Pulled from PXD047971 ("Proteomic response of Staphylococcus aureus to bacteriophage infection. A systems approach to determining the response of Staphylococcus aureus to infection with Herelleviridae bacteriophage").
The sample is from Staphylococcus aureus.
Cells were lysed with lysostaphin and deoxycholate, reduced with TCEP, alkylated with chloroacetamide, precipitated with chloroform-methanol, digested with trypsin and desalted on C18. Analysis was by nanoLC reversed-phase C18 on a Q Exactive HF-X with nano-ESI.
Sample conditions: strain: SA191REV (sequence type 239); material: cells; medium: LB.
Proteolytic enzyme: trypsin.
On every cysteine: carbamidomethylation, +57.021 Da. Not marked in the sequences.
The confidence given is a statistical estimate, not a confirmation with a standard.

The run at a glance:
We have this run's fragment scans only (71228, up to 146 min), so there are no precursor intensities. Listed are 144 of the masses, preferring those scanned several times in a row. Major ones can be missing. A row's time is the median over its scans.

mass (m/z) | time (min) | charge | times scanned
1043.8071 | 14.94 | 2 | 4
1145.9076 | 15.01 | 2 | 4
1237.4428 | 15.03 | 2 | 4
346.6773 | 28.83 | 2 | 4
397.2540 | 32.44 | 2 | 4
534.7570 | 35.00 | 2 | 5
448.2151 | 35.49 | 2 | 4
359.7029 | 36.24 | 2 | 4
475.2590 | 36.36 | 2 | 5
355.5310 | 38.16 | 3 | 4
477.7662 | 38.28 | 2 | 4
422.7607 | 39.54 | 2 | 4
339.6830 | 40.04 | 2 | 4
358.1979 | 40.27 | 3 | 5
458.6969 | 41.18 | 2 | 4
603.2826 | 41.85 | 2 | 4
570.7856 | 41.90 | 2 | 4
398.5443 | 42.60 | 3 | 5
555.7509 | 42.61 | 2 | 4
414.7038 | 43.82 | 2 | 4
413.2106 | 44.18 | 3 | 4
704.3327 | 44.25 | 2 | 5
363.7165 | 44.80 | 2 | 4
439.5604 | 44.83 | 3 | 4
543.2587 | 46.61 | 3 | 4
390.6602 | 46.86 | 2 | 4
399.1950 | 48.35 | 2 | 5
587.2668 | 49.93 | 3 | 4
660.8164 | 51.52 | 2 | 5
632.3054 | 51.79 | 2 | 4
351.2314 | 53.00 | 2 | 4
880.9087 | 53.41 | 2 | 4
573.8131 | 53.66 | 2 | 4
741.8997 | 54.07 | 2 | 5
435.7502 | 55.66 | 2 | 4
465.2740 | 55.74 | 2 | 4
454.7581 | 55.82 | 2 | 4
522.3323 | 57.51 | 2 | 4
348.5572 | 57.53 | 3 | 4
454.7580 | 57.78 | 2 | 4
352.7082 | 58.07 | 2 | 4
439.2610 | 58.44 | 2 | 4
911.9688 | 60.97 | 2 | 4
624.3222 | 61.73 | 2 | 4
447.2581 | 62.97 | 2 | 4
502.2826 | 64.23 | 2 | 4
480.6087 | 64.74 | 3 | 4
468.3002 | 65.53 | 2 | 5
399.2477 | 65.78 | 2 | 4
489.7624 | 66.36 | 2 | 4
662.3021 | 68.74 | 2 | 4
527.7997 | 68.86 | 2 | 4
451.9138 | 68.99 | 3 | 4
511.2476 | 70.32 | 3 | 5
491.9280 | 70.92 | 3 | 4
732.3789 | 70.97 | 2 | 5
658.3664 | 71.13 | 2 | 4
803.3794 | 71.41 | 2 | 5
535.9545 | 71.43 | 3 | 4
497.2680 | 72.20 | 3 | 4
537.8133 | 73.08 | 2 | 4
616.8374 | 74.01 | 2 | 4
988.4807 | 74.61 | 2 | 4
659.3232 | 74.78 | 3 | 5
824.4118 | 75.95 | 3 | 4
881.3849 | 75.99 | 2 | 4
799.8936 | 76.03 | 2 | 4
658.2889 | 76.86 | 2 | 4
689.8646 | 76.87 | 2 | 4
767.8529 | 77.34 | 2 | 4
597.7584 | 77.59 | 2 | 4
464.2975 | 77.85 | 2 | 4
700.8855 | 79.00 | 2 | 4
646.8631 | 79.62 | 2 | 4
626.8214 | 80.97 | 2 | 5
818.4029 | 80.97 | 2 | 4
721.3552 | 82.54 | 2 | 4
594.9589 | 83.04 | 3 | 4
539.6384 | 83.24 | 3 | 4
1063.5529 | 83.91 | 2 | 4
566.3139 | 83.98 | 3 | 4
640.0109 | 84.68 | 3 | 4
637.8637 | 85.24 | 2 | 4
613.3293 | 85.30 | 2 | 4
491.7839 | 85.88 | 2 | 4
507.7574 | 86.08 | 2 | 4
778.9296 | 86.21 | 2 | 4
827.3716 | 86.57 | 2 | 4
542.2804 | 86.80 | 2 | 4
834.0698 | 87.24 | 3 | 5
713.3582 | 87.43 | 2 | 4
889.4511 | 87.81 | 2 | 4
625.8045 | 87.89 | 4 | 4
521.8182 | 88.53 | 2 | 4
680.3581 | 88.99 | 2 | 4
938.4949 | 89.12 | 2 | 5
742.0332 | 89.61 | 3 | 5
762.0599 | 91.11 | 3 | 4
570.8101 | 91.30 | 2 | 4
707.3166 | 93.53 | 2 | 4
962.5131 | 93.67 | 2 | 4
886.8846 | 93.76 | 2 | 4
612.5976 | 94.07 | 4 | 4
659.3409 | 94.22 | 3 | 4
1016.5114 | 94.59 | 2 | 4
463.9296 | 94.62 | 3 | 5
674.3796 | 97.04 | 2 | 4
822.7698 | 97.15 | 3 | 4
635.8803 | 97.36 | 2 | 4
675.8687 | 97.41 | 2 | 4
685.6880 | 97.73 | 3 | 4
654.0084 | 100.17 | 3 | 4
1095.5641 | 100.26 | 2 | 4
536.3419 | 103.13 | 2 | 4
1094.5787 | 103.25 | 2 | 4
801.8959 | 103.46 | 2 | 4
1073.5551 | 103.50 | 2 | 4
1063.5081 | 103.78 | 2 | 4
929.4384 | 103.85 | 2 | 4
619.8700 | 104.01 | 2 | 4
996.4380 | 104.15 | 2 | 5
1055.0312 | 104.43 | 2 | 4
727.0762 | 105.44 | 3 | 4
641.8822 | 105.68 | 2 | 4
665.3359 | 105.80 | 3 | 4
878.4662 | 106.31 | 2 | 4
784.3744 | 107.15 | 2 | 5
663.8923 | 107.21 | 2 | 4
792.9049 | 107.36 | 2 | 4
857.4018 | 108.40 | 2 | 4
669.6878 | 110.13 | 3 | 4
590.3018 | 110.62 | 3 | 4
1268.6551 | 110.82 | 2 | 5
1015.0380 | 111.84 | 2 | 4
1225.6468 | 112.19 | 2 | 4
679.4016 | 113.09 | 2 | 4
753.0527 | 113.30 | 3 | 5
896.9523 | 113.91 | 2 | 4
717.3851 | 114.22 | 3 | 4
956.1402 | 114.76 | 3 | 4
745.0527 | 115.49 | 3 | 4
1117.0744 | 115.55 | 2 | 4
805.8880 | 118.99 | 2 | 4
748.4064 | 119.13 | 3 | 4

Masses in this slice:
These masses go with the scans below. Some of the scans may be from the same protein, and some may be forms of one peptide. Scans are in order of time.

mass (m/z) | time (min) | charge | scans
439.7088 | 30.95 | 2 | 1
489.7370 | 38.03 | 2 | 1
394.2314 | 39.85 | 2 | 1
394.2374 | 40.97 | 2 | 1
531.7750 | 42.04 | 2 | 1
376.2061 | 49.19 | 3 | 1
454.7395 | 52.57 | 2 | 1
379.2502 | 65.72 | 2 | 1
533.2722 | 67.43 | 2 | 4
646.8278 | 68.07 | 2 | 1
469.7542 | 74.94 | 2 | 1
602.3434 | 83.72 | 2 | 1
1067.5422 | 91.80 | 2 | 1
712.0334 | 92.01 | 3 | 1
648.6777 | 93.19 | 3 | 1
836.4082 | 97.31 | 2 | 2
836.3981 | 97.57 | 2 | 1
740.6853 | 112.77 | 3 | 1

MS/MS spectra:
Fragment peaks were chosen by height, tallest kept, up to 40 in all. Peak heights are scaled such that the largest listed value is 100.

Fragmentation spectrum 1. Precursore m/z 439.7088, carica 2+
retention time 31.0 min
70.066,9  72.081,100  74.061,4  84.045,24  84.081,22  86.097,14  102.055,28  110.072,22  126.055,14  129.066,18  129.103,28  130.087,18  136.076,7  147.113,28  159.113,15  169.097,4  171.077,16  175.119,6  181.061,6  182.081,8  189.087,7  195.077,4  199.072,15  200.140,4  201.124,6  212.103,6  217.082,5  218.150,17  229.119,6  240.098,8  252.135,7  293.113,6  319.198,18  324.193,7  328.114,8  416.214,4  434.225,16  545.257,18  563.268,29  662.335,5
Labelled peaks: 72.081 (V immonium); 74.061 (T immonium); 84.045 (E-H2O immonium); 84.081 (K-NH3 immonium); 102.055 (a1); 129.103 (y1-H2O); 130.087 (y1-NH3); 147.113 (y1); 189.087 (a2); 199.072 (b2-H2O); 200.140 (y2-H2O); 201.124 (y2-NH3); 217.082 (b2); 218.150 (y2); 229.119 (int VE); 319.198 (y3); 416.214 (y4-H2O); 434.225 (y4); 545.257 (y5-H2O); 563.268 (y5); 662.335 (y6)
Proposed peptide: ESVEDTAK 0.99
Protein: Ornithine carbamoyltransferase, catabolic (arcB, P65601)

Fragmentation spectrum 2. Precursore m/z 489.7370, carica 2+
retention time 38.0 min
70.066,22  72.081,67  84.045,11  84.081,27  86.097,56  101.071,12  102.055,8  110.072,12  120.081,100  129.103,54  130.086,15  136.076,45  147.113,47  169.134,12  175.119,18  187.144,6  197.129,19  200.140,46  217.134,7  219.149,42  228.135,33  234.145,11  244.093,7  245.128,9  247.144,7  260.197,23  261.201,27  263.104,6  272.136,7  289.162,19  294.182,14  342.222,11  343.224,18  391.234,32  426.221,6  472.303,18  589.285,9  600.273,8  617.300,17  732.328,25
Labelled peaks: 72.081 (V immonium); 84.045 (E-H2O immonium); 101.071 (Q immonium); 102.055 (E immonium); 120.081 (F immonium); 175.119 (y1); 219.149 (a2); 247.144 (b2); 272.136 (y2-NH3); 289.162 (y2); 600.273 (y5-NH3); 617.300 (y5); 732.328 (y6)
Proposed peptide: VFDQAENR 0.99
Protein: Ornithine carbamoyltransferase, catabolic (arcB, P65601)

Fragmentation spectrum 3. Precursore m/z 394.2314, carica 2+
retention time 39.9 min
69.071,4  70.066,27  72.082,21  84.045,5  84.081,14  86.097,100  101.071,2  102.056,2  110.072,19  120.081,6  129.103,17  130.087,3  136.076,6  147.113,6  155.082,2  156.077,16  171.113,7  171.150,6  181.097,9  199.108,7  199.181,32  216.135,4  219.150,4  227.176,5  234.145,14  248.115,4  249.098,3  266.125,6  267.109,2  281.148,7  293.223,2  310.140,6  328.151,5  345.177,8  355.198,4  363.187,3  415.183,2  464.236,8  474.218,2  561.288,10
Labelled peaks: 70.066 (P immonium); 84.045 (E-H2O immonium); 84.081 (K-NH3 immonium); 86.097 (L/I immonium); 102.056 (E immonium); 129.103 (y1-H2O); 130.087 (y1-NH3); 147.113 (y1); 171.113 (int PT-CO); 181.097 (int PT-H2O); 199.108 (int PT); 199.181 (a2); 216.135 (y2-H2O); 227.176 (b2); 234.145 (y2); 281.148 (y5²⁺); 310.140 (int PTE-H2O); 328.151 (int PTE); 345.177 (y3-H2O); 363.187 (y3); 415.183 (int PTES); 464.236 (y4); 561.288 (y5)
Proposed peptide: ILPTESK 0.90
Protein: Dihydrolipoyl dehydrogenase (lpdA, A0AAW4Y4M0)

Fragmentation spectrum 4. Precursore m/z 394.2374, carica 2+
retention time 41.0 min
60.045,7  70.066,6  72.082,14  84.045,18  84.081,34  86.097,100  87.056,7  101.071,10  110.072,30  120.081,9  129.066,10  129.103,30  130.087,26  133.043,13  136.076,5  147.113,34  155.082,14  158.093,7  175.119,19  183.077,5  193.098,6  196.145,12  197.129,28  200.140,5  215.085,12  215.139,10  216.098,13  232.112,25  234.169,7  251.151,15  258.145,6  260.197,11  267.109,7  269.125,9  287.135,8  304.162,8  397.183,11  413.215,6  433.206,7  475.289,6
Labelled peaks: 60.045 (S immonium); 84.045 (Q-NH3 immonium); 84.081 (K-NH3 immonium); 86.097 (L/I immonium); 101.071 (a1); 129.103 (y1-H2O); 130.087 (y1-NH3); 147.113 (y1); 183.077 (b2-NH3); 260.197 (y2); 269.125 (b3-H2O); 287.135 (b3); 397.183 (b4-H2O)
Proposed peptide: QASQLLK 0.90
Protein: Dihydrolipoyl dehydrogenase (lpdA, A0AAW4Y4M0)

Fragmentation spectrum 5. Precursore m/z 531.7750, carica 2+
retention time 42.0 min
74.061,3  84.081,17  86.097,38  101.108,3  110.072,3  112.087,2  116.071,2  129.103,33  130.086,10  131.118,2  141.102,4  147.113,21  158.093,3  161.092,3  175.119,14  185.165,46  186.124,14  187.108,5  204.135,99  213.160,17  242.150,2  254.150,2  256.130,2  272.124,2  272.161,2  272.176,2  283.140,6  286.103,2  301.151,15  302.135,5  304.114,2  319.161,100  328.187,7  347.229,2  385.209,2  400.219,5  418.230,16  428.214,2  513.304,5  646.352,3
Labelled peaks: 74.061 (a1); 84.081 (K-NH3 immonium); 86.097 (L/I immonium); 101.108 (K immonium); 129.103 (y1-H2O); 130.086 (y1-NH3); 147.113 (y1); 161.092 (a2); 286.103 (b3-H2O); 304.114 (b3); 646.352 (y6)
Proposed peptide: TSDIGLNNTK 0.50
Protein: Dihydrolipoyl dehydrogenase (lpdA, A0AAW4Y4M0), if the peptide is right

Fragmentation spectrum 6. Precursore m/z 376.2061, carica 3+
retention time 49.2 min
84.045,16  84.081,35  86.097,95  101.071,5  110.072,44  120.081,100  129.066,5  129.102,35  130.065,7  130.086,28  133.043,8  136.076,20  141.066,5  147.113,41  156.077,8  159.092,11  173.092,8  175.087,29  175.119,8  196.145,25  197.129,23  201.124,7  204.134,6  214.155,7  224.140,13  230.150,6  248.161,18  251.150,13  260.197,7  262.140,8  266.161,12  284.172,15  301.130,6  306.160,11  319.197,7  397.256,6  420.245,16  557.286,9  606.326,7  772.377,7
Labelled peaks: 84.045 (Q-NH3 immonium); 84.081 (K-NH3 immonium); 86.097 (L/I immonium); 101.071 (a1); 110.072 (H immonium); 129.102 (y1-H2O); 130.086 (y1-NH3); 133.043 (C(cam) immonium); 147.113 (y1); 214.155 (a2); 224.140 (b2-H2O); 266.161 (y2-H2O); 284.172 (y2); 397.256 (y3); 557.286 (y4); 772.377 (y7)
Proposed peptide: QLLGGTCLHK 0.99
Protein: Dihydrolipoyl dehydrogenase (lpdA, A0AAW4Y4M0)

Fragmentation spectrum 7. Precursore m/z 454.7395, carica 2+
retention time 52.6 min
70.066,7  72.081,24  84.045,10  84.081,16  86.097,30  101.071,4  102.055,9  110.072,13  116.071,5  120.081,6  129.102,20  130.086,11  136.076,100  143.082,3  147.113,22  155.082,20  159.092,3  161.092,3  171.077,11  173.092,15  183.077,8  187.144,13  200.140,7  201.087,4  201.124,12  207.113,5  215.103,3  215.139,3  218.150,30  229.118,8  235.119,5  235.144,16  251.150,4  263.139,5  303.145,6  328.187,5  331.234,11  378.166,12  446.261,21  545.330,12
Labelled peaks: 72.081 (V immonium); 84.045 (E-H2O immonium); 84.081 (K-NH3 immonium); 86.097 (L/I immonium); 102.055 (a1); 129.102 (y1-H2O); 130.086 (y1-NH3); 136.076 (Y immonium); 147.113 (y1); 173.092 (a2); 183.077 (b2-H2O); 200.140 (y2-H2O); 201.087 (b2); 201.124 (y2-NH3); 215.103 (int VD); 218.150 (y2); 229.118 (int DI); 235.144 (int YV-CO); 263.139 (int YV); 328.187 (int VDI); 331.234 (y3); 378.166 (int YVD); 446.261 (y4); 545.330 (y5)
Proposed peptide: EAYVDIAK 0.99
Protein: Ornithine carbamoyltransferase, catabolic (arcB, P65601)

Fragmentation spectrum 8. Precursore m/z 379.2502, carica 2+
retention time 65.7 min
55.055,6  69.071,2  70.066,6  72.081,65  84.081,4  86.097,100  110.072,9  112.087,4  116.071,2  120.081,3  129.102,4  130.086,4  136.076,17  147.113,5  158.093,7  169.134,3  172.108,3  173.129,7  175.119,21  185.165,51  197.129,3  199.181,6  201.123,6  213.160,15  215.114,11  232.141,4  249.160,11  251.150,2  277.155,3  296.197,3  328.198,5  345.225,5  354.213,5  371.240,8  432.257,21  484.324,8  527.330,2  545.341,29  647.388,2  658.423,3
Labelled peaks: 72.081 (V immonium); 86.097 (L/I immonium); 112.087 (R-NH3 immonium); 158.093 (y1-NH3); 173.129 (int LS-CO); 175.119 (y1); 185.165 (a2); 201.123 (int LS); 213.160 (b2); 215.114 (y2-NH3); 232.141 (y2); 328.198 (y3-NH3); 345.225 (y3); 432.257 (y4); 527.330 (y5-H2O); 545.341 (y5); 658.423 (y6)
Proposed peptide: VLLSIGR 0.99
Protein: Dihydrolipoyl dehydrogenase (lpdA, A0AAW4Y4M0)

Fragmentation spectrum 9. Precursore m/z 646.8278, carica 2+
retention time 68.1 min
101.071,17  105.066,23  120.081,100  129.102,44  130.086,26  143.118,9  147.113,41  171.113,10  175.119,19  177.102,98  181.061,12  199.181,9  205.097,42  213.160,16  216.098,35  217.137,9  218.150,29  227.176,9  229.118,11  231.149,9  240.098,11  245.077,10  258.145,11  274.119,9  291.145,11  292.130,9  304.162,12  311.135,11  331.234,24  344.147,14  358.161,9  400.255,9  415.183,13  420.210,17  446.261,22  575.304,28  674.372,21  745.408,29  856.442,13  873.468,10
Labelled peaks: 101.071 (Q immonium); 120.081 (F immonium); 129.102 (y1-H2O); 130.086 (y1-NH3); 143.118 (int AV-CO); 147.113 (y1); 171.113 (int AV); 177.102 (a2); 205.097 (b2); 216.098 (int SQ); 218.150 (y2); 229.118 (int VE); 245.077 (int ED); 274.119 (b3-H2O); 292.130 (b3); 331.234 (y3); 344.147 (int VED); 358.161 (int EDL); 415.183 (int AVED); 446.261 (y4); 575.304 (y5); 674.372 (y6); 745.408 (y7); 856.442 (y8-NH3); 873.468 (y8)
Proposed peptide: GFSQQAVEDLAK 0.99
Protein: Ornithine carbamoyltransferase, catabolic (arcB, P65601)

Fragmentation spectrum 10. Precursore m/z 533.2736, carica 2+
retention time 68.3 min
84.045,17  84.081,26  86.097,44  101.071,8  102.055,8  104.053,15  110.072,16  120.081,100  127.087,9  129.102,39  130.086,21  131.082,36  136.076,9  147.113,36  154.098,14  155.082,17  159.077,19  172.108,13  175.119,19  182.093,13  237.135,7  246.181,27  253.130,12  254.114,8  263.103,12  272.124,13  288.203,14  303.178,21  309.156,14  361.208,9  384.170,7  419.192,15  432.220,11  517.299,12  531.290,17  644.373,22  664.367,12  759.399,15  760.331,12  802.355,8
Labelled peaks: 84.045 (Q-NH3 immonium); 84.081 (K-NH3 immonium); 101.071 (a1); 104.053 (M immonium); 120.081 (F immonium); 129.102 (y1-H2O); 130.086 (y1-NH3); 147.113 (y1); 172.108 (a2); 182.093 (b2-H2O); 246.181 (y2); 253.130 (b3-H2O); 254.114 (b3-NH3); 272.124 (int GVD); 361.208 (y3); 384.170 (b4-H2O); 419.192 (int FGVD); 517.299 (y5); 664.367 (y6); 802.355 (b8-H2O)
Proposed peptide: QAAMFGVDVK 0.99
Protein: Dihydrolipoyl dehydrogenase (lpdA, A0AAW4Y4M0)

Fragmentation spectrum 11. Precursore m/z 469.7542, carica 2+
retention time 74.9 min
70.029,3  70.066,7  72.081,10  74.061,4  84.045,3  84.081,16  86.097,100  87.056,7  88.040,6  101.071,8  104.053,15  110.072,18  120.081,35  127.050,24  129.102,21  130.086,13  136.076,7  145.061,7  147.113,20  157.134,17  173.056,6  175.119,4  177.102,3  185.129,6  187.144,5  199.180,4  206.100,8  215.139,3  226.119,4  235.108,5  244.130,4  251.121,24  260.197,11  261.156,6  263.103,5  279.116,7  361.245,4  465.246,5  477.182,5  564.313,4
Labelled peaks: 74.061 (T immonium); 84.081 (K-NH3 immonium); 86.097 (L/I immonium); 88.040 (D immonium); 104.053 (M immonium); 120.081 (F immonium); 129.102 (y1-H2O); 130.086 (y1-NH3); 147.113 (y1); 157.134 (a2); 185.129 (b2); 187.144 (int TI-CO); 215.139 (int TI); 235.108 (int DF-CO); 251.121 (int FM-CO); 260.197 (y2); 263.103 (int DF); 279.116 (int FM); 361.245 (y3)
Proposed peptide: LADFMTIK 0.35
Protein: Ornithine carbamoyltransferase, catabolic (arcB, P65601), if the peptide is right

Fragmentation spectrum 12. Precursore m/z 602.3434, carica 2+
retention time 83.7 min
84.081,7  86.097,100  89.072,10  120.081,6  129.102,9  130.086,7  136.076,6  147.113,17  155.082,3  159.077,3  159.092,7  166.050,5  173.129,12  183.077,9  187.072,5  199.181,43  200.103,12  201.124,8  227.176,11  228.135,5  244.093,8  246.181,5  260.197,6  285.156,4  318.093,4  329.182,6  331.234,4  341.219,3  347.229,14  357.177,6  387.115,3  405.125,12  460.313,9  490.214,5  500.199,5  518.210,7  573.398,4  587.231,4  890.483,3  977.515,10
Labelled peaks: 84.081 (K-NH3 immonium); 86.097 (L/I immonium); 129.102 (y1-H2O); 130.086 (y1-NH3); 147.113 (y1); 173.129 (int LS-CO); 199.181 (a2); 201.124 (int LS); 227.176 (b2); 260.197 (y2); 318.093 (int SDD); 347.229 (y3); 405.125 (int SSDD); 460.313 (y4); 573.398 (y5); 890.483 (y8); 977.515 (y9)
Proposed peptide: ILSSDDILSLK 0.99
Protein: Dihydrolipoyl dehydrogenase (lpdA, A0AAW4Y4M0)

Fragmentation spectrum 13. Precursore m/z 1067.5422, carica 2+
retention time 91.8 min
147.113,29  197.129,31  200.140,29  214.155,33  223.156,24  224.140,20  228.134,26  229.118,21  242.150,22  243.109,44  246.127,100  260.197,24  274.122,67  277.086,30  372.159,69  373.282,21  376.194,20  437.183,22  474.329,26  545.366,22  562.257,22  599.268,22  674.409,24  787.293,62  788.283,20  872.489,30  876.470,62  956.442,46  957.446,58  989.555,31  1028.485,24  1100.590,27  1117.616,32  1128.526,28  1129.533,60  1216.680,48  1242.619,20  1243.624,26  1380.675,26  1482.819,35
Labelled peaks: 147.113 (y1); 200.140 (int VQ-CO); 214.155 (a2); 224.140 (b2-H2O); 228.134 (int VQ); 242.150 (b2); 260.197 (y2); 277.086 (int M[+15.9949]E); 372.159 (b3-NH3); 373.282 (y3); 474.329 (y4); 545.366 (y5); 674.409 (y6); 787.293 (b7-NH3); 876.470 (y8); 989.555 (y9); 1100.590 (y10-NH3); 1117.616 (y10); 1216.680 (y11); 1482.819 (y14-H2O)
Proposed peptide: QIM[+15.9949]EDNGLVQISDEATLLK with an M+1 precursor 0.90
Protein: Aspartyl/glutamyl-tRNA(Asn/Gln) amidotransferase subunit B (gatB, P64201)

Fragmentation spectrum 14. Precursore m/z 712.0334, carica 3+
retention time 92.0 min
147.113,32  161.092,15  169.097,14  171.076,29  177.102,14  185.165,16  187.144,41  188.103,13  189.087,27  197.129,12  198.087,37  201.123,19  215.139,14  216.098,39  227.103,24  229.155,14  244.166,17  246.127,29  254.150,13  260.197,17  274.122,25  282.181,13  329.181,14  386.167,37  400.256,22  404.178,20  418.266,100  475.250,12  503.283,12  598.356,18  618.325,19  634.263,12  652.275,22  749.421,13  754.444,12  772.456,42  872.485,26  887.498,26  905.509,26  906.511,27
Labelled peaks: 147.113 (y1); 201.123 (y2-NH3); 246.127 (a2); 274.122 (b2); 329.181 (y3-NH3); 475.250 (y4); 634.263 (b5-H2O); 652.275 (b5); 872.485 (y8)
Proposed peptide: CIYSQPEIASIGLNIEQAK 0.90
Protein: Dihydrolipoyl dehydrogenase (lpdA, A0AAW4Y4M0)

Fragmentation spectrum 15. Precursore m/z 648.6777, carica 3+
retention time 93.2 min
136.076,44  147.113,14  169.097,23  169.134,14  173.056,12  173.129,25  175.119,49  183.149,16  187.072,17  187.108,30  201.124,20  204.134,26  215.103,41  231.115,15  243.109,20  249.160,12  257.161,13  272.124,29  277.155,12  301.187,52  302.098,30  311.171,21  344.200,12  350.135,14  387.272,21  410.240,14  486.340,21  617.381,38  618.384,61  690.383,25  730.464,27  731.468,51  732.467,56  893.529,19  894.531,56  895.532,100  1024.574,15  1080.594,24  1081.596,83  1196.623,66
Labelled peaks: 147.113 (y1); 187.108 (y2-NH3); 204.134 (y2); 690.383 (y6)
Proposed peptide: AAFTVASIDLGAHPEFLGK 0.60
Protein: Ornithine carbamoyltransferase, catabolic (arcB, P65601), if the peptide is right
Likely co-fragmented peptide: VDGEYIMVLVR (2+), giving 175.119 (y1); 215.103 (b2); 272.124 (b3); 387.272 (y3); 486.340 (y4); 617.381 (y5); 730.464 (y6); 893.529 (y7)

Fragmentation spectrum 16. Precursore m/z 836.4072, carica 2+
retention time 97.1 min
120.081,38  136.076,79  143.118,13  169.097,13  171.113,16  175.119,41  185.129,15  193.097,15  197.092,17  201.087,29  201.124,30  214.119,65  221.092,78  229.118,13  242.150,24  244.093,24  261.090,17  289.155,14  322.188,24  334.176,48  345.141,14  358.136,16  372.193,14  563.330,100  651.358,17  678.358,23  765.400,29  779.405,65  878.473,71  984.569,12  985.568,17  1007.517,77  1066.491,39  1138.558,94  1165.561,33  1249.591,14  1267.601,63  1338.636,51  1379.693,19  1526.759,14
Labelled peaks: 120.081 (F immonium); 136.076 (Y immonium); 143.118 (int GL-CO); 171.113 (int GL); 175.119 (y1); 185.129 (int LA); 193.097 (a2); 201.087 (int AE); 201.124 (int VT); 221.092 (b2); 229.118 (int EV); 242.150 (int QI); 244.093 (int DQ); 261.090 (int EM); 322.188 (y2); 334.176 (b3); 345.141 (int TDQ); 563.330 (y4); 678.358 (y5); 779.405 (y6); 878.473 (y7); 1007.517 (y8); 1138.558 (y9); 1249.591 (y10-H2O); 1267.601 (y10); 1338.636 (y11)
Proposed peptide: YGLAEMEVTDQIFR 0.99
Protein: Ornithine carbamoyltransferase, catabolic (arcB, P65601)

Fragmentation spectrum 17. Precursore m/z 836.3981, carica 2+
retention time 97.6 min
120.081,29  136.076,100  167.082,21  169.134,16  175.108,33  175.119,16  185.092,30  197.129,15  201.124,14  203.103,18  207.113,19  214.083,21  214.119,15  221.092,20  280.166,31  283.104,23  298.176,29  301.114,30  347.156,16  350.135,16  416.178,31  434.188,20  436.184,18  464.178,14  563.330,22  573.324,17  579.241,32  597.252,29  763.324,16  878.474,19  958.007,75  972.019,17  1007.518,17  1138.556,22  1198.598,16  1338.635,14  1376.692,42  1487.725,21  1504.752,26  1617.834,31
The same precursor as scan 16 and at about the same time. Recurring here: that scan's b2, y1, y4, y7, y8, y9 and y11.
Labelled peaks: 120.081 (F immonium); 136.076 (Y immonium); 175.119 (y1); 221.092 (b2); 563.330 (y4); 878.474 (y7); 1007.518 (y8); 1138.556 (y9); 1338.635 (y11)
Proposed peptide: YGLAEMEVTDQIFR 0.90
Protein: Ornithine carbamoyltransferase, catabolic (arcB, P65601)

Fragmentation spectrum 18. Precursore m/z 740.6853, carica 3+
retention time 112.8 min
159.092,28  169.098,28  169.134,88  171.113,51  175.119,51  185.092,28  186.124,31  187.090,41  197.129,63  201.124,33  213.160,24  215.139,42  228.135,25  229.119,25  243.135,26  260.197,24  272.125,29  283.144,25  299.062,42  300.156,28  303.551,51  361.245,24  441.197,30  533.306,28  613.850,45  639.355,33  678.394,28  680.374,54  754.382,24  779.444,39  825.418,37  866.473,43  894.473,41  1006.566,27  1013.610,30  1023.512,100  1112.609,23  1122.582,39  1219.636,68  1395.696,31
Labelled peaks: 159.092 (W immonium); 171.113 (b2); 260.197 (y2); 361.245 (y3); 639.355 (y5); 754.382 (y6); 825.418 (y7); 1395.696 (y12)
Proposed peptide: GLTDDWHPTQMLADFMTIK 0.90
Protein: Ornithine carbamoyltransferase, catabolic (arcB, P65601)

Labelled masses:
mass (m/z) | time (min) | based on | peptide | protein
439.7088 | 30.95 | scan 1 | ESVEDTAK | arcB
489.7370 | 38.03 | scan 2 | VFDQAENR | arcB
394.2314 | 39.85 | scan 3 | ILPTESK | lpdA
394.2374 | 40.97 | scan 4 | QASQLLK | lpdA
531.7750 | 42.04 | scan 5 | TSDIGLNNTK (only a guess) | lpdA, if the peptide is right
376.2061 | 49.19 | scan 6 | QLLGGTCLHK | lpdA
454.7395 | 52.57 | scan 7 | EAYVDIAK | arcB
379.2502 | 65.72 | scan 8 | VLLSIGR | lpdA
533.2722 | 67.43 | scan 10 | QAAMFGVDVK | lpdA
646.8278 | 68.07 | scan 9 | GFSQQAVEDLAK | arcB
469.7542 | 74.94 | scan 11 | LADFMTIK (only a guess) | arcB, if the peptide is right
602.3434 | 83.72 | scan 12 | ILSSDDILSLK | lpdA
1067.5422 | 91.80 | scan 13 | QIM[+15.9949]EDNGLVQISDEATLLK with an M+1 precursor | gatB
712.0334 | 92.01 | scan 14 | CIYSQPEIASIGLNIEQAK | lpdA
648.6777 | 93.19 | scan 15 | AAFTVASIDLGAHPEFLGK (uncertain) | arcB, if the peptide is right
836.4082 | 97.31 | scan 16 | YGLAEMEVTDQIFR | arcB
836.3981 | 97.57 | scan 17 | YGLAEMEVTDQIFR | arcB
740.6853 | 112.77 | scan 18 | GLTDDWHPTQMLADFMTIK | arcB

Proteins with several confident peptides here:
- Scans 1, 2, 7, 9, 16, 17 and 18: 6 peptides of Ornithine carbamoyltransferase, catabolic (arcB, P65601). These scans cover residues 94-101, 114-125, 134-152, 200-207, 296-309 and 315-322 of its 336 residues. Scans 11 and 15 may belong here too.
- Scans 3, 4, 6, 8, 10, 12 and 14: 7 peptides of Dihydrolipoyl dehydrogenase (lpdA, A0AAW4Y4M0). These scans cover residues 37-46, 66-75, 168-178, 216-229, 271-277 and 355-373 of its 473 residues. Scan 5 may belong here too.